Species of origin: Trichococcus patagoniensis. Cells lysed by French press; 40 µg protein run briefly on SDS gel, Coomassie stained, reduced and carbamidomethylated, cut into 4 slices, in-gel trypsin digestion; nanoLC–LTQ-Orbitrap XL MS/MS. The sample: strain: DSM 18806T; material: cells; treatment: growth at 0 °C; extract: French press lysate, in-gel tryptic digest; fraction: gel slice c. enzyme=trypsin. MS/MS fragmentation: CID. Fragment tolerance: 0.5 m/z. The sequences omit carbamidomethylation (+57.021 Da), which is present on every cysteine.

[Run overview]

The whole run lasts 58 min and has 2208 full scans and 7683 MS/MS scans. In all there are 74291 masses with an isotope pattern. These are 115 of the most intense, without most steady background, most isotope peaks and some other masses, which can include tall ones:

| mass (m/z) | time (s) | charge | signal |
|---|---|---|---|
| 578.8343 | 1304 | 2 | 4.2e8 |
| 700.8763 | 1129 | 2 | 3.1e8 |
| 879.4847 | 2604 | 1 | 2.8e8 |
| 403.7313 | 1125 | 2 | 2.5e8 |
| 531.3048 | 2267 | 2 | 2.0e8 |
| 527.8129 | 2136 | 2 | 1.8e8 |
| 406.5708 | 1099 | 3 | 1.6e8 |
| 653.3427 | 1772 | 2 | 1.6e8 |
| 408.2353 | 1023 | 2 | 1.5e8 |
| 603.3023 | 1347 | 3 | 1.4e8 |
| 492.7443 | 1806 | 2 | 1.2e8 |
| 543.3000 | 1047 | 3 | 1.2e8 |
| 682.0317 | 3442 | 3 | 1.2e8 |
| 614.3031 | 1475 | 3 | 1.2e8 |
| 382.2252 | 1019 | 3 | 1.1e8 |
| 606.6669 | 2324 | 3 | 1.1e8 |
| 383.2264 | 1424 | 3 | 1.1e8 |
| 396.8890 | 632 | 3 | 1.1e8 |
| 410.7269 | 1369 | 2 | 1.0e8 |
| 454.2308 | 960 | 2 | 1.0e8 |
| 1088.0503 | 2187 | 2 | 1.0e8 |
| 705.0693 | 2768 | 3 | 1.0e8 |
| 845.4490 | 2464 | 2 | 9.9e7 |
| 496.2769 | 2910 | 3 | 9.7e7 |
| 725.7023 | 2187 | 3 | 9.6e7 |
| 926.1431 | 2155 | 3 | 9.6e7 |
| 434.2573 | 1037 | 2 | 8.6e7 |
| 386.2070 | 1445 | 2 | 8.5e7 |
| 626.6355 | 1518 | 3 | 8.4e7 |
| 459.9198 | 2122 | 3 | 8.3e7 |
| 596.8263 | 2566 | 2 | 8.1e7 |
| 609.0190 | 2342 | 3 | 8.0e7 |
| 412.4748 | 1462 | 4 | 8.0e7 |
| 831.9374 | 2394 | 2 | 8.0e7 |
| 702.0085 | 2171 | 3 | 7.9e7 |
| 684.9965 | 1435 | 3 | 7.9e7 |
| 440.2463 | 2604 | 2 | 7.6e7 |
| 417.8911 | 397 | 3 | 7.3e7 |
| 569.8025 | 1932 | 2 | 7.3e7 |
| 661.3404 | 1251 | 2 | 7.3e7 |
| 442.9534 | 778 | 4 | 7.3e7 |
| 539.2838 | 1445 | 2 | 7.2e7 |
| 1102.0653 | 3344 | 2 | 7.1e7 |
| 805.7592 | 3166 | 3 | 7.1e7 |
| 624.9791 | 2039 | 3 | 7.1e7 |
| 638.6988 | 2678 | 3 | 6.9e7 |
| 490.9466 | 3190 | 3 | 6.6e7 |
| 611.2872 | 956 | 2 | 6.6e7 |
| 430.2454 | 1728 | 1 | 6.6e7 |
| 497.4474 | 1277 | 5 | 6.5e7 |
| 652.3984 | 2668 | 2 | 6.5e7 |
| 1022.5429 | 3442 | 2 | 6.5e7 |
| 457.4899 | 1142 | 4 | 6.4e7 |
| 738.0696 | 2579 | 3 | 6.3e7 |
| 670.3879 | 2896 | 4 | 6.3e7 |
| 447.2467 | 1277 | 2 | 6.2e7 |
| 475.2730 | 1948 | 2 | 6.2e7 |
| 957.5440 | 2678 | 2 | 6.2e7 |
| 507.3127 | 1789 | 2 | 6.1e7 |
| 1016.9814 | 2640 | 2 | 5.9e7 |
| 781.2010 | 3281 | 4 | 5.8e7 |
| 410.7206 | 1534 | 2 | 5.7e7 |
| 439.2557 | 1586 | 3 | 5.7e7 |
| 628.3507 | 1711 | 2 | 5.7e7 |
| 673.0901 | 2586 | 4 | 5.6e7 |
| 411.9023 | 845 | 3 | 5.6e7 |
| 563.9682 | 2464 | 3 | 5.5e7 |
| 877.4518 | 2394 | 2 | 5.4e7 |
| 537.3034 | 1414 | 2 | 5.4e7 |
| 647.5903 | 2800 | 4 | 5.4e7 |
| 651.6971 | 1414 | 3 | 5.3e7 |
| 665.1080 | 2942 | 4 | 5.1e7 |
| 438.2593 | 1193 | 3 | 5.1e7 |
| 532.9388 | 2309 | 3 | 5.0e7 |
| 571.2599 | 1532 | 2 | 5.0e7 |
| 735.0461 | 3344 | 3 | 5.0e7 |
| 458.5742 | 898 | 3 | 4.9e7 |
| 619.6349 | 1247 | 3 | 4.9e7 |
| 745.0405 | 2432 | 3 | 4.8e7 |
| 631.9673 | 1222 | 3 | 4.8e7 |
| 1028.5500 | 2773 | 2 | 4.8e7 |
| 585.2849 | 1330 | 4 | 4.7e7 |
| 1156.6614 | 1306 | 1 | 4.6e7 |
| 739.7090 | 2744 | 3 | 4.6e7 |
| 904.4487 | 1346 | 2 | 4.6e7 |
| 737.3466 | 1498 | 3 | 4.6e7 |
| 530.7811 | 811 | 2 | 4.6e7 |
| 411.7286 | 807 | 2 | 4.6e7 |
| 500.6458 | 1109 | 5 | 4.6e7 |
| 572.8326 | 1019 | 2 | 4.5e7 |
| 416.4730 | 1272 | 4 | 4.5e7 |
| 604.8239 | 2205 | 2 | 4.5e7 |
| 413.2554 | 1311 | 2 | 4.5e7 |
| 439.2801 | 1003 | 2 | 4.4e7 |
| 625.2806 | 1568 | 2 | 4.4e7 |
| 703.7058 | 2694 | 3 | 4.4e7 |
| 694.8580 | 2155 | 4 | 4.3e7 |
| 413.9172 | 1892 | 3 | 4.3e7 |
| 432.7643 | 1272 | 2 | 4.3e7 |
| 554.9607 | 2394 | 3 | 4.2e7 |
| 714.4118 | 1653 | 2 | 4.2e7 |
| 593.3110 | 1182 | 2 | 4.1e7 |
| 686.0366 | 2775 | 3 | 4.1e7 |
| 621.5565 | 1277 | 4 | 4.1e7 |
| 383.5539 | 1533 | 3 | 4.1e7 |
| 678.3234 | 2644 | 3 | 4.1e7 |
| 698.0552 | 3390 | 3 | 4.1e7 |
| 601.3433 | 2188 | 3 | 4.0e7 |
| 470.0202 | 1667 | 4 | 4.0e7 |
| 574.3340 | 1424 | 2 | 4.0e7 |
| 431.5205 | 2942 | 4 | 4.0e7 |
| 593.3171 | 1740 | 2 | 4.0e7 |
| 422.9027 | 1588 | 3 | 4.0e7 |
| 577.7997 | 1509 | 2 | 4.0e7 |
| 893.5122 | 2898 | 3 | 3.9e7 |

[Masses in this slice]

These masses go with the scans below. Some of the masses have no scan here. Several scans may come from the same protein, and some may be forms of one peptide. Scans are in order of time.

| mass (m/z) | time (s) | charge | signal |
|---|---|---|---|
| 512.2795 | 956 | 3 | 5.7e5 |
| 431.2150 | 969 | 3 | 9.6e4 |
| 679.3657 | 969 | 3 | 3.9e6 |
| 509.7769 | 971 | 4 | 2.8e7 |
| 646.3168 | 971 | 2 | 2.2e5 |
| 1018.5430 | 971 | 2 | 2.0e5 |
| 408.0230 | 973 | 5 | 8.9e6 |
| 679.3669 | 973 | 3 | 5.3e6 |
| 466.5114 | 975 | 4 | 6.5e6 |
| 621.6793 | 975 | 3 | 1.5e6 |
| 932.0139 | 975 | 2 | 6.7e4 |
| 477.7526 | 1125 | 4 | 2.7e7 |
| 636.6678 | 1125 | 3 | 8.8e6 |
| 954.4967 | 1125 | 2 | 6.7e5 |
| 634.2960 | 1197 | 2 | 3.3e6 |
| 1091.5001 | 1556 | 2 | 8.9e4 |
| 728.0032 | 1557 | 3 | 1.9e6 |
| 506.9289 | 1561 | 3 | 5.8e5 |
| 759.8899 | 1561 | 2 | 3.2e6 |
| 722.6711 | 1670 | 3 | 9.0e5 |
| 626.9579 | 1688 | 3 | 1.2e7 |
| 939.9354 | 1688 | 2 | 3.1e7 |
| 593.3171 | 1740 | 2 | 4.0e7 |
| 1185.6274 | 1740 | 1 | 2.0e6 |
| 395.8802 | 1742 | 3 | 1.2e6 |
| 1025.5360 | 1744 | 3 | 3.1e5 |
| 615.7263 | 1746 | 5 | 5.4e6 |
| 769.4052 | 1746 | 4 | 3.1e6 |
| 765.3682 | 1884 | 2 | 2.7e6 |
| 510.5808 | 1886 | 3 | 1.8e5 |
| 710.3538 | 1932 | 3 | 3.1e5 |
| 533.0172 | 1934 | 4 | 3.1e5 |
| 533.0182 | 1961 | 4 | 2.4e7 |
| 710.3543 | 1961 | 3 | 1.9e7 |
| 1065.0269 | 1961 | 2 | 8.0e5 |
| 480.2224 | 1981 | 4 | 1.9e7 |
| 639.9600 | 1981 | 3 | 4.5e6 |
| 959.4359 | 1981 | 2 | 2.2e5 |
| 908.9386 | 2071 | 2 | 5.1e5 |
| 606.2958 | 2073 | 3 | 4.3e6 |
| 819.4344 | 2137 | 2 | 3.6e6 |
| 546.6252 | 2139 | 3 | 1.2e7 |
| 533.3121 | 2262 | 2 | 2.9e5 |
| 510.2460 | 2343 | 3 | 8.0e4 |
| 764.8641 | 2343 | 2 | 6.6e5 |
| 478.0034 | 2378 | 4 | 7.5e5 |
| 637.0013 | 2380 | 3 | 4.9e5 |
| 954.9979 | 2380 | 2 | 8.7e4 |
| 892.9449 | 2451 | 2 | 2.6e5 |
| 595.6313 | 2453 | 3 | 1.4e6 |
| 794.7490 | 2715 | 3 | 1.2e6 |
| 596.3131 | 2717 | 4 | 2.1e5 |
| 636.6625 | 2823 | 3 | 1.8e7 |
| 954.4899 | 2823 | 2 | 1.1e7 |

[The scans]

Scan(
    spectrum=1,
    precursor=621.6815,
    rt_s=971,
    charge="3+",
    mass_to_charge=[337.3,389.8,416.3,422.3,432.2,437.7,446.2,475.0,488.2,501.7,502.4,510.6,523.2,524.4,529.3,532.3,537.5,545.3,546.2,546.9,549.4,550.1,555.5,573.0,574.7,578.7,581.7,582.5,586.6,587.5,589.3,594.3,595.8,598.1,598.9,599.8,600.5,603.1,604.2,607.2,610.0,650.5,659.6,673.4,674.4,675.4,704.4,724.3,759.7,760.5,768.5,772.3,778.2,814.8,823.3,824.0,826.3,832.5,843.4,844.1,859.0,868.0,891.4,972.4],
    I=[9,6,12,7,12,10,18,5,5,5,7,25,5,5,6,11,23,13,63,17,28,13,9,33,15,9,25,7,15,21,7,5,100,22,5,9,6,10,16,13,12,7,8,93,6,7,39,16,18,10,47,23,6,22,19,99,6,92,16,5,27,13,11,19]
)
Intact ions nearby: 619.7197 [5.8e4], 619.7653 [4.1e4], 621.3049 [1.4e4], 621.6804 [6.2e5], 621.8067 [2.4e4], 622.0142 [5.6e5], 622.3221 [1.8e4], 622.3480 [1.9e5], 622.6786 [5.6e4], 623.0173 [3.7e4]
Possible peptides:
1. AKQQGHQIEAVGAELRK (0.99)
Protein: Ketol-acid reductoisomerase (NADP(+)) (ilvC, A0A2T5IKW6)
Matched peaks:
337.3 → y6++
389.8 → b7++
416.3 → y3
422.3 → y8++
446.2 → b8++
501.7 → b9-H2O++
510.6 → b9++
545.3 → y4
546.2 → b10++
555.5 → y15+++
573.0 → b16+++
595.8 → b11++
607.2 → y11++
673.4 → y6
674.4 → y6 13C
704.4 → y13++
724.3 → b14++
768.5 → y14++
772.3 → y7
778.2 → b7
832.5 → y15++
843.4 → y8
859.0 → b16++
891.4 → b8
972.4 → y9

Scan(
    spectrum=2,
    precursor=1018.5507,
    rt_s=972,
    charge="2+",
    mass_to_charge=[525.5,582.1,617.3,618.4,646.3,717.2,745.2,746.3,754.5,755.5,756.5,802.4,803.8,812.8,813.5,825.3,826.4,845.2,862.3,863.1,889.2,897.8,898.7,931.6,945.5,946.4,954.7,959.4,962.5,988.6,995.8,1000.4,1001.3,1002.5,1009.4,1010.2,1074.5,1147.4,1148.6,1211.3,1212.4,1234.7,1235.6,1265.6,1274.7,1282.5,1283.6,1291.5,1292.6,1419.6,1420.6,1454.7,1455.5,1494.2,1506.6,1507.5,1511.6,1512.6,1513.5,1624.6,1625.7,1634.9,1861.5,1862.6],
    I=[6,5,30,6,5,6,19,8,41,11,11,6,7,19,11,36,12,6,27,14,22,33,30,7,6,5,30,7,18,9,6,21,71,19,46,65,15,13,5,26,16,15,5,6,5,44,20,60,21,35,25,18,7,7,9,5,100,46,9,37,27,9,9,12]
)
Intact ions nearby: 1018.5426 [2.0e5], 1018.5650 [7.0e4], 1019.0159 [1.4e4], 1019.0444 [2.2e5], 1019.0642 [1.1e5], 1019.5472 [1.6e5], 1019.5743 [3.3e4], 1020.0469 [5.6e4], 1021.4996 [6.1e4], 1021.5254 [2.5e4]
Possible peptides:
1. KIAVIGYGSQGHAHSQNLR (0.99)
Protein: Ketol-acid reductoisomerase (NADP(+)) (ilvC, A0A2T5IKW6)
Matched peaks:
582.1 → b6
617.3 → y5
618.4 → y5 13C
646.3 → y12++
717.2 → a7
745.2 → b7
746.3 → b7 13C
754.5 → y6
755.5 → y6 13C
756.5 → y14++
802.4 → b8
803.8 → y15-H2O++
812.8 → y15++
825.3 → y7
826.4 → y7 13C
862.3 → y16++
889.2 → b9
897.8 → y17++
954.7 → y18++
962.5 → y8
1000.4 → b10-NH3
1009.4 → p-H2O++
1010.2 → p-NH3++
1074.5 → b11
1147.4 → y10
1148.6 → y10 13C
1211.3 → b12
1212.4 → b12 13C
1265.6 → b13-NH3
1282.5 → b13
1283.6 → b13 13C
1291.5 → y12
1292.6 → y12 13C
1419.6 → b14
1420.6 → b14 13C
1454.7 → y13
1455.5 → y13 13C
1506.6 → b15
1507.5 → b15 13C
1511.6 → y14
1512.6 → y14 13C
1624.6 → y15
1625.7 → y15 13C

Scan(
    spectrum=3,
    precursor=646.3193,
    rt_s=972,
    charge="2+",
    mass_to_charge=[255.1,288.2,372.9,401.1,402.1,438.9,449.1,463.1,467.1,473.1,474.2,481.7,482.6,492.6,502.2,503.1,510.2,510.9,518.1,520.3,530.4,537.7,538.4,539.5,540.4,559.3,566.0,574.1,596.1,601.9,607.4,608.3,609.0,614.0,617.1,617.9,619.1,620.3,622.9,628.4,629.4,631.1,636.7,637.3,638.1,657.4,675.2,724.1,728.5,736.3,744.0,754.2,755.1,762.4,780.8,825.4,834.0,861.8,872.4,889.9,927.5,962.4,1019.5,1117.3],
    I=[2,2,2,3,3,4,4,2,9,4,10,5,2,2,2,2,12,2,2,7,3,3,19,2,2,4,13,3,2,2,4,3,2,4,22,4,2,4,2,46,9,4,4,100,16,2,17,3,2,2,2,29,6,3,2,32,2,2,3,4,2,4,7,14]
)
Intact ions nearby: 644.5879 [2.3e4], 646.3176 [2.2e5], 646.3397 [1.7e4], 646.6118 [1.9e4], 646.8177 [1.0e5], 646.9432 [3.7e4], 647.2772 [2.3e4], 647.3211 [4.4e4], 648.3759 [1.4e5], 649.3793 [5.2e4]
Against scan 2, this peptide measures about 744.46 Da lighter. The two peak together, so the shorter may have broken off the longer in the ion source. Shared peaks include scan 2's y5, y6, y7 and y8. Shifted by that mass: scan 2's b12 to 467.1 (b5 here), b14 to 675.2 (b7 here).
Possible peptides:
1. GSQGHAHSQNLR (0.99)
Protein: Ketol-acid reductoisomerase (NADP(+)) (ilvC, A0A2T5IKW6)
Matched peaks:
288.2 → y2
449.1 → b5-H2O
467.1 → b5
481.7 → y8++
510.2 → y9++ or a6
617.1 → y5
637.3 → p-H2O++
675.2 → b7
736.3 → y6-H2O
754.2 → y6
755.1 → y6 13C
825.4 → y7
872.4 → b9-H2O
962.4 → y8
1019.5 → y9
1117.3 → b11

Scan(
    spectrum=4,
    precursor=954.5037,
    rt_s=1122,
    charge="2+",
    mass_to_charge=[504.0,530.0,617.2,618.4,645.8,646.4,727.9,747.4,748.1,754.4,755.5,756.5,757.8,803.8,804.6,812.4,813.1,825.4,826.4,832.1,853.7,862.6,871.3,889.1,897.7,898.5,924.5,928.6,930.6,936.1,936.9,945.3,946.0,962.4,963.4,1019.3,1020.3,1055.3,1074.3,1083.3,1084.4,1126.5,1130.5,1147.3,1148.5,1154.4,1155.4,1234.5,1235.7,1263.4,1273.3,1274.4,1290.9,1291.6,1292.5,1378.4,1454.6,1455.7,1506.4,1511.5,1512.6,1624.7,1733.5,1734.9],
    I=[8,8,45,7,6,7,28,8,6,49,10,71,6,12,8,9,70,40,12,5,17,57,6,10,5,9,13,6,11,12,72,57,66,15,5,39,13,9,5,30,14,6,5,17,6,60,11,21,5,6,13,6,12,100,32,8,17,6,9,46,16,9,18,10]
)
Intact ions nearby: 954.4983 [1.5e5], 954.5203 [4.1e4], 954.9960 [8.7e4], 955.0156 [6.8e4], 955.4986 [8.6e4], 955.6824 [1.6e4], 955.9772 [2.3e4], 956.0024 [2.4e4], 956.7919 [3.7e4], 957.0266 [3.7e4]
Relative to scan 2, this peptide measures about 128.09 Da lighter. The peaks in common include that scan's y10, y13, y14, y14++, y15, y15++, y16++ and y17++. Shifted by that mass: scan 2's b12 to 1083.3 (b11 here), b13 to 1154.4 (b12 here), b15 to 1378.4 (b14 here).
Possible peptides:
1. IAVIGYGSQGHAHSQNLR (0.99)
Protein: Ketol-acid reductoisomerase (NADP(+)) (ilvC, A0A2T5IKW6)
Matched peaks:
530.0 → y4
617.2 → y5 or b6
727.9 → y13++
747.4 → y14-H2O++
754.4 → y6
755.5 → y6 13C
756.5 → y14++
803.8 → y15-H2O++
813.1 → y15++
825.4 → y7
826.4 → y7 13C
862.6 → y16++
871.3 → b9-H2O
889.1 → y17-H2O++ or b9
897.7 → y17++
928.6 → b10-H2O
945.3 → p-H2O++
962.4 → y8
963.4 → y8 13C
1019.3 → y9
1020.3 → y9 13C
1083.3 → b11
1084.4 → b11 13C
1126.5 → a12
1130.5 → y10-NH3
1147.3 → y10
1148.5 → y10 13C
1154.4 → b12
1155.4 → b12 13C
1234.5 → y11
1235.7 → y11 13C
1291.6 → y12 or b13
1378.4 → b14
1454.6 → y13
1455.7 → y13 13C
1506.4 → b15
1511.5 → y14
1512.6 → y14 13C
1624.7 → y15
1733.5 → b17

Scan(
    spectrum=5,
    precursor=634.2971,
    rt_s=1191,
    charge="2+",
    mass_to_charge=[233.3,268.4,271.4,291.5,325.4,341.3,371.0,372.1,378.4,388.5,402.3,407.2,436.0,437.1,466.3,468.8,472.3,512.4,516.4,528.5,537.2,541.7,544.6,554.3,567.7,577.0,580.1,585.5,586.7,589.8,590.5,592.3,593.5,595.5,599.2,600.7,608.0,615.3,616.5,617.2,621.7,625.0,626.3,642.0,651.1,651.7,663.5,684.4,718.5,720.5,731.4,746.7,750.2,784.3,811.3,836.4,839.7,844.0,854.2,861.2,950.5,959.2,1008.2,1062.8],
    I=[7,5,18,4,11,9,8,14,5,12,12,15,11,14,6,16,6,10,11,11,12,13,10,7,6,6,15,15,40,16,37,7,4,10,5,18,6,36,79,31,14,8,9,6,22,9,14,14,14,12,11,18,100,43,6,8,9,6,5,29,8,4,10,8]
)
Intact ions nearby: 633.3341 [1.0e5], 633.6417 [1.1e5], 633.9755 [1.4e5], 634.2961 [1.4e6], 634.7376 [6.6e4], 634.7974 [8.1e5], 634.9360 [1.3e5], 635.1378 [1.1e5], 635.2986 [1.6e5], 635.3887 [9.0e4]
Possible peptides:
1. KMM[Oxidation]PFVNEQQ (0.65)
2. KM[Oxidation]MPFVNEQQ (0.15)
Same sequence; the site is what is uncertain.
Protein: Ketol-acid reductoisomerase (NADP(+)) (ilvC, A0A2T5IKW6)
Matched peaks for the leading candidate:
407.2 → b3
599.2 → y5-H2O
625.0 → p-H2O++
651.1 → b5
750.2 → b6
861.2 → y7
1008.2 → y8

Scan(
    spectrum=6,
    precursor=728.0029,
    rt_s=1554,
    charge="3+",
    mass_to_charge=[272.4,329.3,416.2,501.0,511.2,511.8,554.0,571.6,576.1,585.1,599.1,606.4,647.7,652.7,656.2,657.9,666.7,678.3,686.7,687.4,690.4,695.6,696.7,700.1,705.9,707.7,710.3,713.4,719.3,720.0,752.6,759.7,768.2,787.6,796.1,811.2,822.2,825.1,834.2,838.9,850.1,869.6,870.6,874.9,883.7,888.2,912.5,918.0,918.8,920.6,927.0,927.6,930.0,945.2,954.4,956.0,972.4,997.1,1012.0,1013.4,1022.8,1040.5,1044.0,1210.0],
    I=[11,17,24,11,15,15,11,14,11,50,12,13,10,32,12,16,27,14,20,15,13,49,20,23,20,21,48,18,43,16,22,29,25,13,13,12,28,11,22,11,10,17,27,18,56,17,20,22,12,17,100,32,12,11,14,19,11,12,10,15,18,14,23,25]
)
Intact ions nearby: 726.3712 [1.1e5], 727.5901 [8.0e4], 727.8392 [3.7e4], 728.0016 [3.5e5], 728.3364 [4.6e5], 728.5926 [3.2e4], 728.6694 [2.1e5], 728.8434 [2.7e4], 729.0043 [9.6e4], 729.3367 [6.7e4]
Possible peptides:
1. M[Oxidation]RYSISNTAEYGDYVSGPR (0.99)
Protein: Ketol-acid reductoisomerase (NADP(+)) (ilvC, A0A2T5IKW6)
Matched peaks:
329.3 → y3
416.2 → y4
585.1 → b10++
657.9 → y12++ or b11-H2O++
666.7 → b11++
678.3 → y6
695.6 → b12++
883.7 → b15++
927.6 → b16++
956.0 → b17++
1013.4 → y9
1040.5 → b9

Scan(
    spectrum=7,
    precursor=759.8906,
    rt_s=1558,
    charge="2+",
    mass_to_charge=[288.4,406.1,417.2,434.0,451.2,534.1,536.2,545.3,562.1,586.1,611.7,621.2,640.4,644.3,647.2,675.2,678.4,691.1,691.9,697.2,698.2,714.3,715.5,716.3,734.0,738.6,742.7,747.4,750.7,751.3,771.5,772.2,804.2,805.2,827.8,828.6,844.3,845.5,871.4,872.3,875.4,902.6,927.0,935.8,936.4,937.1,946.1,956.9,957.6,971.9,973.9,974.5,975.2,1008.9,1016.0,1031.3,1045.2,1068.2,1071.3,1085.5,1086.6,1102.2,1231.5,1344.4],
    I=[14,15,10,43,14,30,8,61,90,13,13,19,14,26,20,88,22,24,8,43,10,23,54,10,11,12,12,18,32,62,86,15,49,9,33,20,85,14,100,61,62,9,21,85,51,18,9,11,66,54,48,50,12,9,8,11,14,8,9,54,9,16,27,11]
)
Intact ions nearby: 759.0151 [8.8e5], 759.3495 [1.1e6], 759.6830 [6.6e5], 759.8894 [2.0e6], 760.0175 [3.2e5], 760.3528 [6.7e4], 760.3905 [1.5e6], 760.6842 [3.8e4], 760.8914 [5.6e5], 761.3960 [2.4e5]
Possible peptides:
1. [Gln->pyro-Glu]-QQGHQIEAVGAELR (0.99)
Protein: Ketol-acid reductoisomerase (NADP(+)) (ilvC, A0A2T5IKW6)
Matched peaks:
406.1 → a4
417.2 → y3
434.0 → b4
545.3 → y5
562.1 → b5
611.7 → y11++
640.4 → y12++
644.3 → y6
647.2 → a6
675.2 → b6
715.5 → y7
716.3 → y7 13C
751.3 → p-H2O++
804.2 → b7
805.2 → b7 13C
844.3 → y8
845.5 → y8 13C
875.4 → b8
957.6 → y9
1031.3 → b10
1085.5 → y10
1086.6 → y10 13C
1231.5 → b12

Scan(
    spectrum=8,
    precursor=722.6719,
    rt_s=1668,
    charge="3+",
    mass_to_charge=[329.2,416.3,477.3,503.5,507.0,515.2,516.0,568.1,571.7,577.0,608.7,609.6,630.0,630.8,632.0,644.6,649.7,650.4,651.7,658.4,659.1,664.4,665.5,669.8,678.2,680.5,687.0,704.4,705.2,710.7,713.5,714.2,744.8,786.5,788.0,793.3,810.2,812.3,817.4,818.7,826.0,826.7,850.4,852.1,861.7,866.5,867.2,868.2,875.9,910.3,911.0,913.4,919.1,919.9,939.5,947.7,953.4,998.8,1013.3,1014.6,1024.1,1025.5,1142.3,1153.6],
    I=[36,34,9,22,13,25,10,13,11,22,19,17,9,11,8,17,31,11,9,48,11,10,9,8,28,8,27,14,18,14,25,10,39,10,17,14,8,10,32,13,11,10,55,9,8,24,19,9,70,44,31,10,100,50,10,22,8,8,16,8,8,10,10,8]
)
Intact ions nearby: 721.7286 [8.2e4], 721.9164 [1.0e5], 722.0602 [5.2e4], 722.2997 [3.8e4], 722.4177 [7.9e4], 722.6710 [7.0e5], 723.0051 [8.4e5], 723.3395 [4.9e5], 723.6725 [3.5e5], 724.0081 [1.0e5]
Relative to scan 6, the neutral mass is about 15.99 Da lighter. Shared peaks include that scan's y3, y4, y6 and y9. Shifted by that mass, divided by the ion's charge: scan 6's b15++ to 875.9.
Possible peptides:
1. MRYSISNTAEYGDYVSGPR (0.99)
Protein: Ketol-acid reductoisomerase (NADP(+)) (ilvC, A0A2T5IKW6)
Matched peaks:
329.2 → y3
416.3 → y4
477.3 → b8++
515.2 → y5
571.7 → y10++
678.2 → y6
744.8 → b13++
793.3 → y7
817.4 → b14-H2O++
826.7 → b14++
850.4 → y8
875.9 → b15++
919.1 → b16++
953.4 → b8
1013.3 → y9
1153.6 → b10

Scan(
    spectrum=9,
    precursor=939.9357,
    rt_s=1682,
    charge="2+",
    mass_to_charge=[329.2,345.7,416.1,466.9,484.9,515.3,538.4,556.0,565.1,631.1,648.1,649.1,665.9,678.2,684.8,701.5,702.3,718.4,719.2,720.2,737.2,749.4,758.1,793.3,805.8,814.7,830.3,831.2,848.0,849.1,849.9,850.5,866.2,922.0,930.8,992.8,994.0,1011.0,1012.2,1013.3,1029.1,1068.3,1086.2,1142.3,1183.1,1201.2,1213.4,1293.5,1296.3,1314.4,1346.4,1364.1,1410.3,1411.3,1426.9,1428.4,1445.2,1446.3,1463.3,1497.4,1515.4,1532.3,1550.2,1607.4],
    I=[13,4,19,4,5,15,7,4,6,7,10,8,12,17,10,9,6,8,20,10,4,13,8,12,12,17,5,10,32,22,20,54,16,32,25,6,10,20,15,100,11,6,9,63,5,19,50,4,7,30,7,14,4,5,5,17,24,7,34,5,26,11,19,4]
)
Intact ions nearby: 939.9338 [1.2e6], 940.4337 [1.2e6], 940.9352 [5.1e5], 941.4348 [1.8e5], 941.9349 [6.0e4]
Relative to scan 8, the neutral mass is about 287.14 Da lighter. Shared peaks include that scan's y3, y4, y5, y6, y7, y8 and y9. Shifted by that mass: that scan's b8 to 665.9 (b6 here), b10 to 866.2 (b8 here).
Possible peptides:
1. YSISNTAEYGDYVSGPR (0.99)
Protein: Ketol-acid reductoisomerase (NADP(+)) (ilvC, A0A2T5IKW6)
Matched peaks:
329.2 → y3
416.1 → y4
515.3 → y5
565.1 → b5
648.1 → b6-H2O
665.9 → b6
678.2 → y6
719.2 → b7-H2O
737.2 → b7
758.1 → y14++
793.3 → y7
805.8 → y15-H2O++
814.7 → y15++
850.5 → y8
866.2 → b8
930.8 → p-H2O++
1013.3 → y9
1029.1 → b9
1068.3 → b10-H2O
1086.2 → b10
1142.3 → y10
1201.2 → b11
1213.4 → y11
1296.3 → y12-H2O
1314.4 → y12
1346.4 → b12-H2O
1364.1 → b12
1410.3 → y13-H2O
1428.4 → y13
1463.3 → b13
1497.4 → y14-H2O
1515.4 → y14
1607.4 → b15

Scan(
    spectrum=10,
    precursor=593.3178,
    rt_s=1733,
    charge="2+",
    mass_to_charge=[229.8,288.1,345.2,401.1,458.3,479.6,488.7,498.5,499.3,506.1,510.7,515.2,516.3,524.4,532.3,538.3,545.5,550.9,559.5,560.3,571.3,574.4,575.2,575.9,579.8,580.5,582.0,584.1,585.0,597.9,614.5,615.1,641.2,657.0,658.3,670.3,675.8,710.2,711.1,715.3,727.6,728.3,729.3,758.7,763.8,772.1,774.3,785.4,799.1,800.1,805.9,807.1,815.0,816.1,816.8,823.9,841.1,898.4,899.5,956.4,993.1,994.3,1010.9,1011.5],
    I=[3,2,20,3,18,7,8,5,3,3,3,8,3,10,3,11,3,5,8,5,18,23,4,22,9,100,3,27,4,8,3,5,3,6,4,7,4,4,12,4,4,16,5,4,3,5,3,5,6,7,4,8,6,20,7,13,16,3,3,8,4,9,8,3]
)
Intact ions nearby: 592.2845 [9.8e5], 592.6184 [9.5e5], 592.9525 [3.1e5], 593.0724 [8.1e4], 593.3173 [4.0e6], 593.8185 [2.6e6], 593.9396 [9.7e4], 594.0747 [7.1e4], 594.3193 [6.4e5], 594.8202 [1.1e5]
Possible peptides:
1. DNGNDVIIGIR (0.99)
Protein: Ketol-acid reductoisomerase (NADP(+)) (ilvC, A0A2T5IKW6)
Matched peaks:
229.8 → b2
288.1 → y2
345.2 → y3
401.1 → b4
458.3 → y4
571.3 → y5
584.1 → p-H2O++
615.1 → b6
670.3 → y6
710.2 → b7-H2O
711.1 → b7-NH3
728.3 → b7
729.3 → b7 13C
785.4 → y7
841.1 → b8
898.4 → b9
899.5 → y8
956.4 → y9
994.3 → b10-NH3
1011.5 → b10

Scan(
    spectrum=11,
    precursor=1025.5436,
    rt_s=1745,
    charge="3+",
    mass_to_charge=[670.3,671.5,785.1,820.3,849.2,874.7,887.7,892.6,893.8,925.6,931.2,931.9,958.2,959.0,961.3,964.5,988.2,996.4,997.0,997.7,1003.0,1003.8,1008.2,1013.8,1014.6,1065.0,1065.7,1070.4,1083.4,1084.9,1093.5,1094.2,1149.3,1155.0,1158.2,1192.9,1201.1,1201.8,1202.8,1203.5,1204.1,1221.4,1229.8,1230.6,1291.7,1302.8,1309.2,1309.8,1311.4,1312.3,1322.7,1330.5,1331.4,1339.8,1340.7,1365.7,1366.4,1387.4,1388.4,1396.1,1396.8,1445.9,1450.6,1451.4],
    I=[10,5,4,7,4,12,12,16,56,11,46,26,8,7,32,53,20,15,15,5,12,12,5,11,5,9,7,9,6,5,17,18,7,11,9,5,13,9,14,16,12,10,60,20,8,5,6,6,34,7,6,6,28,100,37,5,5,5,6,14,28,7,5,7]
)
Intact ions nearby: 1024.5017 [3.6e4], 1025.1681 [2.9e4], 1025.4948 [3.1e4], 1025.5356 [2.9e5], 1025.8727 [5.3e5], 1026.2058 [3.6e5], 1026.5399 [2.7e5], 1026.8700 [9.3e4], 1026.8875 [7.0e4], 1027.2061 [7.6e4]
Relative to scan 4, the neutral mass is about 1166.62 Da heavier. The peaks in common include scan 4's b11. Moved by the same mass, divided by the ion's charge: scan 4's y13++ to 1311.4 (y24++ here), y14++ to 1339.8 (y25++ here), y15++ to 1396.1 (y26++ here), y16++ to 1445.9 (y27++ here).
Possible peptides:
1. IAVIGYGSQGHAHSQNLRDNGNDVIIGIR (0.99)
Protein: Ketol-acid reductoisomerase (NADP(+)) (ilvC, A0A2T5IKW6)
Matched peaks:
670.3 → y6
671.5 → y12++
785.1 → y14++
849.2 → y15++
874.7 → y24+++
892.6 → y16++
893.8 → y25+++
931.2 → y26+++
961.3 → y17++
964.5 → y27+++
996.4 → y18++
1003.0 → b19++
1065.0 → y19++
1070.4 → y10
1083.4 → b11
1093.5 → y20++
1201.1 → y22++
1203.5 → b23++
1229.8 → y23++
1291.7 → b13
1309.2 → b25++
1311.4 → y24++
1339.8 → y25++
1365.7 → b26++
1396.1 → y26++
1445.9 → y27++

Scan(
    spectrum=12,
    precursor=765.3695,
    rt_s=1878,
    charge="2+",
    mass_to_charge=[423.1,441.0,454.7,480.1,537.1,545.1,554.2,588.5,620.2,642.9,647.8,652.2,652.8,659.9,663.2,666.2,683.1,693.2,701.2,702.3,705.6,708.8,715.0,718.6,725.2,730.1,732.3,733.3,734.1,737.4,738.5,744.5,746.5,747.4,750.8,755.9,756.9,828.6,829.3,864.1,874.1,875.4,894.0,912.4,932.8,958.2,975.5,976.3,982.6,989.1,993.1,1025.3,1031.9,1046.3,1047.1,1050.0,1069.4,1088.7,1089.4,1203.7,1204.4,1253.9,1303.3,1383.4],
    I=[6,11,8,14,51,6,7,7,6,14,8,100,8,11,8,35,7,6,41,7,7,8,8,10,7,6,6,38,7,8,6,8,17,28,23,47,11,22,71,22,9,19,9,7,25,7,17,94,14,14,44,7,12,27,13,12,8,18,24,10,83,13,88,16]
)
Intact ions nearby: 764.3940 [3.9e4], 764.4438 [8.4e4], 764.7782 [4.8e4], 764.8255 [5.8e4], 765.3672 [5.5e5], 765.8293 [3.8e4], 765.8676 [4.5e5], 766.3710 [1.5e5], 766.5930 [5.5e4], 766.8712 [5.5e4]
Possible peptides:
1. LIVDLM[Oxidation]YEGGM[Oxidation]EK (0.99)
Protein: Ketol-acid reductoisomerase (NADP(+)) (ilvC, A0A2T5IKW6)
Matched peaks:
441.0 → b4
480.1 → y4
537.1 → y5
545.1 → y9++
554.2 → b5
652.2 → y11++
666.2 → y6
683.1 → b6-H2O
701.2 → b6
702.3 → b6 13C
708.8 → y12++
755.9 → p-H2O++
829.3 → y7
958.2 → y8-H2O
975.5 → b8-H2O
976.3 → y8
1089.4 → y9
1204.4 → y10
1303.3 → y11
1383.4 → b12

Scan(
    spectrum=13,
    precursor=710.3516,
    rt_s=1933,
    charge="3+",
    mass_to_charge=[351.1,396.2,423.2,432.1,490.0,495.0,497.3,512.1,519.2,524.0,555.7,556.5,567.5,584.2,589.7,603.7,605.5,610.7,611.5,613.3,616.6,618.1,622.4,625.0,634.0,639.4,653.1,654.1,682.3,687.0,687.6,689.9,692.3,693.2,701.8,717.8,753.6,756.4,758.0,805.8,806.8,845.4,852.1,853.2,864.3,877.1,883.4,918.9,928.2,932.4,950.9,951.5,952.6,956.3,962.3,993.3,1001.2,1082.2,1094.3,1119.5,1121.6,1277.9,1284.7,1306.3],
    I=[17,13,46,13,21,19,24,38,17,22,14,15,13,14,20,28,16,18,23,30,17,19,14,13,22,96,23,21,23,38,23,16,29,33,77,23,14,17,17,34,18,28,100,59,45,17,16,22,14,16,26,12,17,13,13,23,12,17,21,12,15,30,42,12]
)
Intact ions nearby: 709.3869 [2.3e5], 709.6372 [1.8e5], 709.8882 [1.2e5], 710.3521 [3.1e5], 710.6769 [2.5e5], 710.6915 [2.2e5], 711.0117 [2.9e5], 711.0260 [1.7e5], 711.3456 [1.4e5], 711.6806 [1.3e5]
Possible peptides:
1. SADKAKEDGFEVFSVAEATK (0.90)
Protein: Ketol-acid reductoisomerase (NADP(+)) (ilvC, A0A2T5IKW6)
Matched peaks:
423.2 → b8++
519.2 → y5
589.7 → b11++
639.4 → b12++
805.8 → b15++
845.4 → b8
852.1 → y8
853.2 → y8 13C
864.3 → y16++
951.5 → y9
1284.7 → y12

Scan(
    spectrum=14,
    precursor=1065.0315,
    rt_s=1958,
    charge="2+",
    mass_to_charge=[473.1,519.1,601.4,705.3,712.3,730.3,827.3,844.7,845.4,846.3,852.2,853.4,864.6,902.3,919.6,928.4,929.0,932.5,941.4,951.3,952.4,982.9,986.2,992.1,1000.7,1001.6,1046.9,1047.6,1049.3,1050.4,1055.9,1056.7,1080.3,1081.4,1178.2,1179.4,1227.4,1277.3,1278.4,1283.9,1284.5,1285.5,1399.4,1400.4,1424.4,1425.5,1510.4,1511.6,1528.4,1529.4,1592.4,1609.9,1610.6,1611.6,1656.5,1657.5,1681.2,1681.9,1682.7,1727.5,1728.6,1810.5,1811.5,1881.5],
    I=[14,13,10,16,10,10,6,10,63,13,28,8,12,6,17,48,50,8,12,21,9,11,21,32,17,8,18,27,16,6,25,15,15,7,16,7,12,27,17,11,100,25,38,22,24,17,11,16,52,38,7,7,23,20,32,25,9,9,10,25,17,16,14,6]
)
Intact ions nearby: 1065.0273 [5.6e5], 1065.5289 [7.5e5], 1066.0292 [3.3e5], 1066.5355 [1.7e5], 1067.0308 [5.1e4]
Same neutral mass as scan 13, in a different charge state and at about the same time. Shared peaks include scan 13's y5, y8, y9 and y12.
Possible peptides:
1. SADKAKEDGFEVFSVAEATK (0.99)
Protein: Ketol-acid reductoisomerase (NADP(+)) (ilvC, A0A2T5IKW6)
Matched peaks:
473.1 → b5
519.1 → y5
705.3 → y7
827.3 → b8-H2O
852.2 → y8
853.4 → y8 13C
902.3 → b9
928.4 → y17++
941.4 → b18++
951.3 → y9
952.4 → y9 13C
992.1 → b19++
1049.3 → b10
1050.4 → b10 13C
1055.9 → p-H2O++
1080.3 → y10
1081.4 → y10 13C
1178.2 → b11
1227.4 → y11
1277.3 → b12
1278.4 → b12 13C
1284.5 → y12
1285.5 → y12 13C
1399.4 → y13
1400.4 → y13 13C
1424.4 → b13
1425.5 → b13 13C
1510.4 → y14-H2O
1511.6 → b14
1528.4 → y14
1529.4 → y14 13C
1592.4 → b15-H2O
1610.6 → b15
1611.6 → b15 13C
1656.5 → y15
1657.5 → y15 13C
1727.5 → y16
1728.6 → y16 13C
1810.5 → b17
1811.5 → b17 13C
1881.5 → b18

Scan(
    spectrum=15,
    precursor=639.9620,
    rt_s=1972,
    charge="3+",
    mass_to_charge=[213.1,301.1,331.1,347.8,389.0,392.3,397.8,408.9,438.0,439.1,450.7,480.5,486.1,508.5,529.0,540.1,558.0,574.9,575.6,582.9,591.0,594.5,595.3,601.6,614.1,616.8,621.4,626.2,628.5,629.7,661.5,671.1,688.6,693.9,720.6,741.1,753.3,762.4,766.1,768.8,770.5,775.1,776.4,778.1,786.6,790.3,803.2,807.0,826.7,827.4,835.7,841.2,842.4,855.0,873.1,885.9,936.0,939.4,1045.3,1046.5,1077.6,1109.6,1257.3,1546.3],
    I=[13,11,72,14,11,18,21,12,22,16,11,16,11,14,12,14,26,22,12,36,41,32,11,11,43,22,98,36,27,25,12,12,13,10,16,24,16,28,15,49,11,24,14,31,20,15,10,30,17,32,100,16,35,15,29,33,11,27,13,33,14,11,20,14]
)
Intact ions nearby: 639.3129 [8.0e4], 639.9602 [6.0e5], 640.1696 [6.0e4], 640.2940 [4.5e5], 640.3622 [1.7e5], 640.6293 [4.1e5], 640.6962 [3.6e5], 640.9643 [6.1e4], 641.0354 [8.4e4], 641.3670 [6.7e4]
Possible peptides:
1. FTDDYKAGFPDFHAMR (0.99)
Protein: Ketol-acid reductoisomerase (NADP(+)) (ilvC, A0A2T5IKW6)
Matched peaks:
331.1 → y5++
389.0 → y6++
574.9 → y10++
591.0 → y15+++
661.5 → y5
693.9 → b12-H2O++
720.6 → y12++
753.3 → b6-NH3
762.4 → b13-H2O++
776.4 → y6
778.1 → y13++
807.0 → b14++
835.7 → y14++
885.9 → y15++
1077.6 → y9

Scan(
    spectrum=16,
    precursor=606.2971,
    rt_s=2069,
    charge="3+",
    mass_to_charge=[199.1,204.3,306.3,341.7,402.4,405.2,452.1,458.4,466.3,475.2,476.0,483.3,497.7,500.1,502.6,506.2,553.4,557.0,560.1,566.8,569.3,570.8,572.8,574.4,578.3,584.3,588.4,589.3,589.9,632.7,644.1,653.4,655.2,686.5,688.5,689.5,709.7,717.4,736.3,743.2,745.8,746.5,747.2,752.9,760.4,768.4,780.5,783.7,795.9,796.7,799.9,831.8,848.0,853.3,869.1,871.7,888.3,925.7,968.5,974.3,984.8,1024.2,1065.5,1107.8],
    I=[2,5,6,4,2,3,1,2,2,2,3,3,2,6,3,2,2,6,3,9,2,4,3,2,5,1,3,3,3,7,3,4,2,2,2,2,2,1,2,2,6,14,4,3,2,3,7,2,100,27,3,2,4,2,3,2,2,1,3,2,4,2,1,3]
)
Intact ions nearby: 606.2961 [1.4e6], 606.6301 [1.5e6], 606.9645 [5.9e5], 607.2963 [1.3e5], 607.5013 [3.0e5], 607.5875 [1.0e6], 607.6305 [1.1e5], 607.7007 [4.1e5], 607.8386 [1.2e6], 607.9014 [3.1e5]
Possible peptides:
1. LIVDLMYEGGM[Oxidation]EKM[Oxidation]R (0.40)
2. LIVDLM[Oxidation]YEGGM[Oxidation]EKMR (0.35)
Same sequence; the site is what is uncertain.
Protein: Ketol-acid reductoisomerase (NADP(+)) (ilvC, A0A2T5IKW6), if the peptide is right
Matched peaks for the leading candidate:
566.8 → y9++
746.5 → y12++
795.9 → y13++

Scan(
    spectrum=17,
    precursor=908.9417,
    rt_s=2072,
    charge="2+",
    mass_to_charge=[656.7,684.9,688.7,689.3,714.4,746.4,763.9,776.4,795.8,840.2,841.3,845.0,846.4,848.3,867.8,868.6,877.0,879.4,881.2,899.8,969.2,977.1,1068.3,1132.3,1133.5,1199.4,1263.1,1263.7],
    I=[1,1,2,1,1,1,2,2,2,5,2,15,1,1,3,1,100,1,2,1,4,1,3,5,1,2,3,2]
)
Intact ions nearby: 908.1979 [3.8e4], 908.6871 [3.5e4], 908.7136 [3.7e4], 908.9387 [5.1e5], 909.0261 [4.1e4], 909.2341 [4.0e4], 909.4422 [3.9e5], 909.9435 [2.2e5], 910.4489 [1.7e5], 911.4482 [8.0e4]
Possible peptides:
1. LIVDLMYEGGM[Oxidation]EKM[Oxidation]R (0.90)
Protein: Ketol-acid reductoisomerase (NADP(+)) (ilvC, A0A2T5IKW6)
Matched peaks:
688.7 → y11++
795.8 → y13++
840.2 → y7
841.3 → y7 13C
969.2 → y8
1132.3 → y9
1133.5 → y9 13C

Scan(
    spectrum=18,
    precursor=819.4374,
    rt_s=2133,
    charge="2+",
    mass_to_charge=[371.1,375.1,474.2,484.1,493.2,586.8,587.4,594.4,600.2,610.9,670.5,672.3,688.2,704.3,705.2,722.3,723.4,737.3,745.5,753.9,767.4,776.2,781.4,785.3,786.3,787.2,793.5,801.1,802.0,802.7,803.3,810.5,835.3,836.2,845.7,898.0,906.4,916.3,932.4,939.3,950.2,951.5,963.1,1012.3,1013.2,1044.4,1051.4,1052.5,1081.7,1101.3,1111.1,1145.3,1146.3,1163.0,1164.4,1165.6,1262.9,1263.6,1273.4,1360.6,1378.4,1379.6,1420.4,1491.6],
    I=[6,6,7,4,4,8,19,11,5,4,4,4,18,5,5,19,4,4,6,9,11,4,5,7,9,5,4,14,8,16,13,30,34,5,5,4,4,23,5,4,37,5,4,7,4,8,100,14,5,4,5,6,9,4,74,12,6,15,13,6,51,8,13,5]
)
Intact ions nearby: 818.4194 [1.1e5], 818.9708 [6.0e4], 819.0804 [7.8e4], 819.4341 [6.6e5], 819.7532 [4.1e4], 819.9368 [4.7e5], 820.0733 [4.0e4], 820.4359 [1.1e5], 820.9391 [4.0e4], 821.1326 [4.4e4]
Possible peptides:
1. MKDVLTDIQTGAFAK (0.99)
Protein: Ketol-acid reductoisomerase (NADP(+)) (ilvC, A0A2T5IKW6)
Matched peaks:
375.1 → b3
474.2 → b4
493.2 → y5
587.4 → b5
594.4 → y6
688.2 → b6
704.3 → y7-H2O
705.2 → y7-NH3
722.3 → y7
723.4 → y7 13C
753.9 → y14++
785.3 → b7-H2O
786.3 → b7-NH3
787.2 → b7-NH3 13C
803.3 → b7
810.5 → p-H2O++
835.3 → y8
836.2 → y8 13C
916.3 → b8
932.4 → y9-H2O
950.2 → y9
1044.4 → b9
1051.4 → y10
1052.5 → y10 13C
1145.3 → b10
1146.3 → y11-H2O
1164.4 → y11
1165.6 → y11 13C
1263.6 → y12
1273.4 → b12
1360.6 → y13-H2O
1378.4 → y13
1379.6 → y13 13C
1420.4 → b13
1491.6 → b14

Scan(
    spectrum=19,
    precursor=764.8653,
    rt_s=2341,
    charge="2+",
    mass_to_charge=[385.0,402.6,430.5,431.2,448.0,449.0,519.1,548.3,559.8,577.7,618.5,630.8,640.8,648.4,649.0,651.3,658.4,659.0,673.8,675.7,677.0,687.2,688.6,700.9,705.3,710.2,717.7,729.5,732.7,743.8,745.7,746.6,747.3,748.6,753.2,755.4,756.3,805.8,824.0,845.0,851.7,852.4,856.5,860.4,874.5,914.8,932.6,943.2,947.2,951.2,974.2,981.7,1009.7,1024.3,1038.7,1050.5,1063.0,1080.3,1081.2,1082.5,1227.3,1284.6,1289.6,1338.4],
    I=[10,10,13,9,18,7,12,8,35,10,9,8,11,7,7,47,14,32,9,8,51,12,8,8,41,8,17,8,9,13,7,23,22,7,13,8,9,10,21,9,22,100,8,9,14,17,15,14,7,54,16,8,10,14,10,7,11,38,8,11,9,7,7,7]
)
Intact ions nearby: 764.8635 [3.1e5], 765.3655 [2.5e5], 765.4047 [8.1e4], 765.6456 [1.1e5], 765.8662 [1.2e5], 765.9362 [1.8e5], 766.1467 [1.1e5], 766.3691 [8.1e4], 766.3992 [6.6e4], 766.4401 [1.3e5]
Compared with scan 13, the neutral mass is about 600.32 Da lighter. Shared peaks include that scan's y5, y8, y9 and y12.
Possible peptides:
1. EDGFEVFSVAEATK (0.99)
Protein: Ketol-acid reductoisomerase (NADP(+)) (ilvC, A0A2T5IKW6)
Matched peaks:
448.0 → y4
519.1 → y5
559.8 → b5-H2O
649.0 → a6
659.0 → b6-H2O
677.0 → b6
687.2 → y7-H2O
705.3 → y7
824.0 → b7
852.4 → y8
951.2 → y9
1080.3 → y10
1227.3 → y11
1284.6 → y12

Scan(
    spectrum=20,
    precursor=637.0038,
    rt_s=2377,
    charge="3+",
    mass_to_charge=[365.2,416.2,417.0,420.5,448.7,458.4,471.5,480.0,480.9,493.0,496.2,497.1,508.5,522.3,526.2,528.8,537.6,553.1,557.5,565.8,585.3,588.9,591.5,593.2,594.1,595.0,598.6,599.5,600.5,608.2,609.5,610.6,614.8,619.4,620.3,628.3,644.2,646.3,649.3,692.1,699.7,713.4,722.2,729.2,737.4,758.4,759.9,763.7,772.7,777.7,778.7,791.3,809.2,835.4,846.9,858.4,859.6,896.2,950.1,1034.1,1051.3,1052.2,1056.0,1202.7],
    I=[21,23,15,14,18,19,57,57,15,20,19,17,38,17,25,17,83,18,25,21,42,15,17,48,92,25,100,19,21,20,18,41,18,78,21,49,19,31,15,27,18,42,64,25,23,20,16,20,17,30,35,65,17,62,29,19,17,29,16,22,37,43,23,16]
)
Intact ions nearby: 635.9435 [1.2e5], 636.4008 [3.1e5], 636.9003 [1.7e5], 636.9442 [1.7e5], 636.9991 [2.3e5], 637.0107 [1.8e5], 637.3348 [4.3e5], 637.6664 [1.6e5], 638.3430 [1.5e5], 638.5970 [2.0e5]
Compared with scan 18, the neutral mass is about 271.13 Da heavier. Recurring here: scan 18's y5, y7, y8 and y10. Moved by the same mass: scan 18's b3 to 646.3 (b5 here), b5 to 858.4 (b7 here).
Possible peptides:
1. DRMKDVLTDIQTGAFAK (0.99)
Protein: Ketol-acid reductoisomerase (NADP(+)) (ilvC, A0A2T5IKW6)
Matched peaks:
365.2 → y3
480.0 → b8++
493.0 → y5
526.2 → y10++
528.8 → b9-H2O++
537.6 → b9++
594.1 → y6 or b10++
598.6 → y16+++
646.3 → b5
649.3 → b11-H2O++
722.2 → y7
737.4 → b13++
772.7 → b14++
835.4 → y8
858.4 → b7
1051.3 → y10

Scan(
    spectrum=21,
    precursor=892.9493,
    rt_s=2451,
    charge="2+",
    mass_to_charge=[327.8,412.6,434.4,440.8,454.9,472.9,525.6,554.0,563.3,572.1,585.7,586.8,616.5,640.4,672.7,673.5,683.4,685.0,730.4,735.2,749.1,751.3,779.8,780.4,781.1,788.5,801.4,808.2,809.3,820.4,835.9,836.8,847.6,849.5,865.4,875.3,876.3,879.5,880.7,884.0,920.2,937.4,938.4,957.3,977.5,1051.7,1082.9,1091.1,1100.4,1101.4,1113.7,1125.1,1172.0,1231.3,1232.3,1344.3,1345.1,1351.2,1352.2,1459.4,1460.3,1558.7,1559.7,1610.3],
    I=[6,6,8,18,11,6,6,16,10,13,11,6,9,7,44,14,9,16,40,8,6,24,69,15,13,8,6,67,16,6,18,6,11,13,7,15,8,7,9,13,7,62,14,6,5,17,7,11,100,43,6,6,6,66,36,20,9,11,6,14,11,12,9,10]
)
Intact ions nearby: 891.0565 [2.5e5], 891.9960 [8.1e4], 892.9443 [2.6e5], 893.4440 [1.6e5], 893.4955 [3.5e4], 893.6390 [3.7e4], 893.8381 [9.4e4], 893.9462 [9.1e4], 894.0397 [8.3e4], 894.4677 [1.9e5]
Compared with scan 17, this peptide measures about 31.98 Da lighter. Shifted by that mass, divided by the ion's charge: scan 17's y7 to 808.2, y8 to 937.4, y9 to 1100.4, y11++ to 672.7, y13++ to 779.8.
Possible peptides:
1. LIVDLMYEGGMEKMR (0.99)
Protein: Ketol-acid reductoisomerase (NADP(+)) (ilvC, A0A2T5IKW6)
Matched peaks:
554.0 → b5
563.3 → y4
616.5 → y10++
672.7 → y11++
685.0 → b6
730.4 → y12++
751.3 → y6
779.8 → y13++
808.2 → y7
809.3 → y7 13C
884.0 → p-H2O++
920.2 → y8-NH3
937.4 → y8
938.4 → y8 13C
977.5 → b8
1091.1 → b10
1100.4 → y9
1101.4 → y9 13C
1231.3 → y10
1232.3 → y10 13C
1344.3 → y11
1345.1 → y11 13C
1351.2 → b12
1352.2 → b12 13C
1459.4 → y12
1460.3 → y12 13C
1558.7 → y13
1559.7 → y13 13C

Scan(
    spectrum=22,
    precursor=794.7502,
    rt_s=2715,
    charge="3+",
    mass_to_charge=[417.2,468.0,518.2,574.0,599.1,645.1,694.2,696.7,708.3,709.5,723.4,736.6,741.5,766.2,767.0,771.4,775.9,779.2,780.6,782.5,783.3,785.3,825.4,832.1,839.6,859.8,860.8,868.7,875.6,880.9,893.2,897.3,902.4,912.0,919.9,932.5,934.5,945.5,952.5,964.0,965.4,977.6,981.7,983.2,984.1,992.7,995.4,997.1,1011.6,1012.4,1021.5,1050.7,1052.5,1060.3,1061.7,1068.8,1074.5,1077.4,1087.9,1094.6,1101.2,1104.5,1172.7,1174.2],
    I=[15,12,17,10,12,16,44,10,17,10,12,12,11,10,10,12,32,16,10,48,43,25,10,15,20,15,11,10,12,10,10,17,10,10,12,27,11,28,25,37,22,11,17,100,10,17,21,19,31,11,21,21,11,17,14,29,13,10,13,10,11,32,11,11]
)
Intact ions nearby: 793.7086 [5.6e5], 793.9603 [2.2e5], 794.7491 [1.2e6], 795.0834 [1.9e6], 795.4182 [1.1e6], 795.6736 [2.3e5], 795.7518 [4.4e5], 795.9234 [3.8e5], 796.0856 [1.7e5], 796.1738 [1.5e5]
Possible peptides:
1. QFAKGSAVPALFAVYQDATGNAR (0.90)
Protein: Ketol-acid reductoisomerase (NADP(+)) (ilvC, A0A2T5IKW6)
Matched peaks:
417.2 → y4
518.2 → y5
645.1 → b13++
694.2 → b14++
771.4 → b8-H2O
775.9 → b15++
995.4 → y9
1094.6 → y10
1104.5 → b22++

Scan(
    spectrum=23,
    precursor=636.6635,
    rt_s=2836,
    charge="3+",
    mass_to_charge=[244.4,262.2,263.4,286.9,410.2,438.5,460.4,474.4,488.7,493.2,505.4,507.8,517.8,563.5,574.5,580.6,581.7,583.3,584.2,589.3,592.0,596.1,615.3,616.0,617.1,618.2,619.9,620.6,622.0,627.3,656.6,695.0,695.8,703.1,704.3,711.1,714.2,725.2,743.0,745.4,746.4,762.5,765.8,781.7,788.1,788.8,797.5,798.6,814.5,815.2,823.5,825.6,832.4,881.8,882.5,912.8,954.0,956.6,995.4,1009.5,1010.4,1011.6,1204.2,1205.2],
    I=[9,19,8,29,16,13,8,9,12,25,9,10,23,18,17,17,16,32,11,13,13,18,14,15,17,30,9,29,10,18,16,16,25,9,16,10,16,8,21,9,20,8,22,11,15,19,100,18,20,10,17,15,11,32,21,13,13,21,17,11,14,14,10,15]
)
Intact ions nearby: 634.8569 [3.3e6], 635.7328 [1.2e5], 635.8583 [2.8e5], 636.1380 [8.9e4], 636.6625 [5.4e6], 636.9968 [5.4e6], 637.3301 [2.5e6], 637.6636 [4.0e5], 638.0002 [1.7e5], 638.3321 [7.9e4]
Possible peptides:
1. GSAVPALFAVYQDATGNAR (0.99)
Protein: Ketol-acid reductoisomerase (NADP(+)) (ilvC, A0A2T5IKW6)
Matched peaks:
583.3 → y11++
596.1 → b7
656.6 → y12++
695.8 → b14++
704.3 → y7
725.2 → b8-H2O
746.4 → b15++
797.5 → y15++
815.2 → y8-NH3
882.5 → y17++
995.4 → y9

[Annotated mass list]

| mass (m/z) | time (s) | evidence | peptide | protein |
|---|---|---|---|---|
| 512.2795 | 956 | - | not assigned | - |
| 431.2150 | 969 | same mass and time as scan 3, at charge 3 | GSQGHAHSQNLR | ilvC |
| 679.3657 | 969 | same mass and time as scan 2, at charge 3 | KIAVIGYGSQGHAHSQNLR | ilvC |
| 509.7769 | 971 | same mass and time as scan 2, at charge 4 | KIAVIGYGSQGHAHSQNLR | ilvC |
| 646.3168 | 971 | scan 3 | GSQGHAHSQNLR | ilvC |
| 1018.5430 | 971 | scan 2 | KIAVIGYGSQGHAHSQNLR | ilvC |
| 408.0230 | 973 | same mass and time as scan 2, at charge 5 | KIAVIGYGSQGHAHSQNLR | ilvC |
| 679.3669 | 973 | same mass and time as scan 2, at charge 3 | KIAVIGYGSQGHAHSQNLR | ilvC |
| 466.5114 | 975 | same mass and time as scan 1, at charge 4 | AKQQGHQIEAVGAELRK | ilvC |
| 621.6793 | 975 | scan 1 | AKQQGHQIEAVGAELRK | ilvC |
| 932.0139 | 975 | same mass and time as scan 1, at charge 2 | AKQQGHQIEAVGAELRK | ilvC |
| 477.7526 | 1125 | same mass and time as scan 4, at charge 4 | IAVIGYGSQGHAHSQNLR | ilvC |
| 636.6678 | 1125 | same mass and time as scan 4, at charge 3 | IAVIGYGSQGHAHSQNLR | ilvC |
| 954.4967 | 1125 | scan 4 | IAVIGYGSQGHAHSQNLR | ilvC |
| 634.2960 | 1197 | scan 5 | KMM[Oxidation]PFVNEQQ (site uncertain) | ilvC |
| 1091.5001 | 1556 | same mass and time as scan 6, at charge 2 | M[Oxidation]RYSISNTAEYGDYVSGPR | ilvC |
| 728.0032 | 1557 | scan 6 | M[Oxidation]RYSISNTAEYGDYVSGPR | ilvC |
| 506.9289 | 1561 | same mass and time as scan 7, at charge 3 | [Gln->pyro-Glu]-QQGHQIEAVGAELR | ilvC |
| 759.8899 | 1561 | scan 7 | [Gln->pyro-Glu]-QQGHQIEAVGAELR | ilvC |
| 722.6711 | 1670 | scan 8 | MRYSISNTAEYGDYVSGPR | ilvC |
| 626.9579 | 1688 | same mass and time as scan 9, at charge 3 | YSISNTAEYGDYVSGPR | ilvC |
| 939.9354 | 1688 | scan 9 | YSISNTAEYGDYVSGPR | ilvC |
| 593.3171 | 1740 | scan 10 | DNGNDVIIGIR | ilvC |
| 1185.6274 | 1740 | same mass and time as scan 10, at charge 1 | DNGNDVIIGIR | ilvC |
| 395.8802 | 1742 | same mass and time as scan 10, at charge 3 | DNGNDVIIGIR | ilvC |
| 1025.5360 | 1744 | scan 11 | IAVIGYGSQGHAHSQNLRDNGNDVIIGIR | ilvC |
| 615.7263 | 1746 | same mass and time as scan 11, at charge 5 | IAVIGYGSQGHAHSQNLRDNGNDVIIGIR | ilvC |
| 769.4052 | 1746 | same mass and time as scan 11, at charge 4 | IAVIGYGSQGHAHSQNLRDNGNDVIIGIR | ilvC |
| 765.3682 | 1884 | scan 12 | LIVDLM[Oxidation]YEGGM[Oxidation]EK | ilvC |
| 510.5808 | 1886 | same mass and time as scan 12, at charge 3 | LIVDLM[Oxidation]YEGGM[Oxidation]EK | ilvC |
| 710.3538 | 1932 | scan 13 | SADKAKEDGFEVFSVAEATK | ilvC |
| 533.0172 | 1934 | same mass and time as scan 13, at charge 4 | SADKAKEDGFEVFSVAEATK | ilvC |
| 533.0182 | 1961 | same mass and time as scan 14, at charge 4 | SADKAKEDGFEVFSVAEATK | ilvC |
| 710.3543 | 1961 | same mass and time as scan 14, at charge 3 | SADKAKEDGFEVFSVAEATK | ilvC |
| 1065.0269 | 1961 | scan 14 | SADKAKEDGFEVFSVAEATK | ilvC |
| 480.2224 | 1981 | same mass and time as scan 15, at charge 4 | FTDDYKAGFPDFHAMR | ilvC |
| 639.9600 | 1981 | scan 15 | FTDDYKAGFPDFHAMR | ilvC |
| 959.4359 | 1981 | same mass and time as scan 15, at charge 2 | FTDDYKAGFPDFHAMR | ilvC |
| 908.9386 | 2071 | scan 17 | LIVDLMYEGGM[Oxidation]EKM[Oxidation]R | ilvC |
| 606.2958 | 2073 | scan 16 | LIVDLMYEGGM[Oxidation]EKM[Oxidation]R (only a guess) | ilvC, if the peptide is right |
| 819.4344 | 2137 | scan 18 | MKDVLTDIQTGAFAK | ilvC |
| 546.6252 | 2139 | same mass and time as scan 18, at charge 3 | MKDVLTDIQTGAFAK | ilvC |
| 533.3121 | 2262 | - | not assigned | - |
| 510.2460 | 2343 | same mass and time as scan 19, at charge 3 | EDGFEVFSVAEATK | ilvC |
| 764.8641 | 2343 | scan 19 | EDGFEVFSVAEATK | ilvC |
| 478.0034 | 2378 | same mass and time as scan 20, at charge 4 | DRMKDVLTDIQTGAFAK | ilvC |
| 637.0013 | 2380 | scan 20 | DRMKDVLTDIQTGAFAK | ilvC |
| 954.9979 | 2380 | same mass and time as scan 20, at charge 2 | DRMKDVLTDIQTGAFAK | ilvC |
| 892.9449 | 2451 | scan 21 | LIVDLMYEGGMEKMR | ilvC |
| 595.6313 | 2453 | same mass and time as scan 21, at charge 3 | LIVDLMYEGGMEKMR | ilvC |
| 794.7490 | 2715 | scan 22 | QFAKGSAVPALFAVYQDATGNAR | ilvC |
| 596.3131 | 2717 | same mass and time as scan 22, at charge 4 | QFAKGSAVPALFAVYQDATGNAR | ilvC |
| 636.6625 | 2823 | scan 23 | GSAVPALFAVYQDATGNAR | ilvC |
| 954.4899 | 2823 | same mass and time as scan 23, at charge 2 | GSAVPALFAVYQDATGNAR | ilvC |

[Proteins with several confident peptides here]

- Scans 1, 2, 3, 4, 5, 6, 7, 8, 9, 10, 11, 12, 13, 14, 15, 17, 18, 19, 20, 21, 22 and 23: 19 peptides of Ketol-acid reductoisomerase (NADP(+)) (ilvC, A0A2T5IKW6). These scans cover residues 19-48, 52-71, 139-161, 233-264, 272-288 and 290-331 of its 331 residues. Scan 16 may belong here too.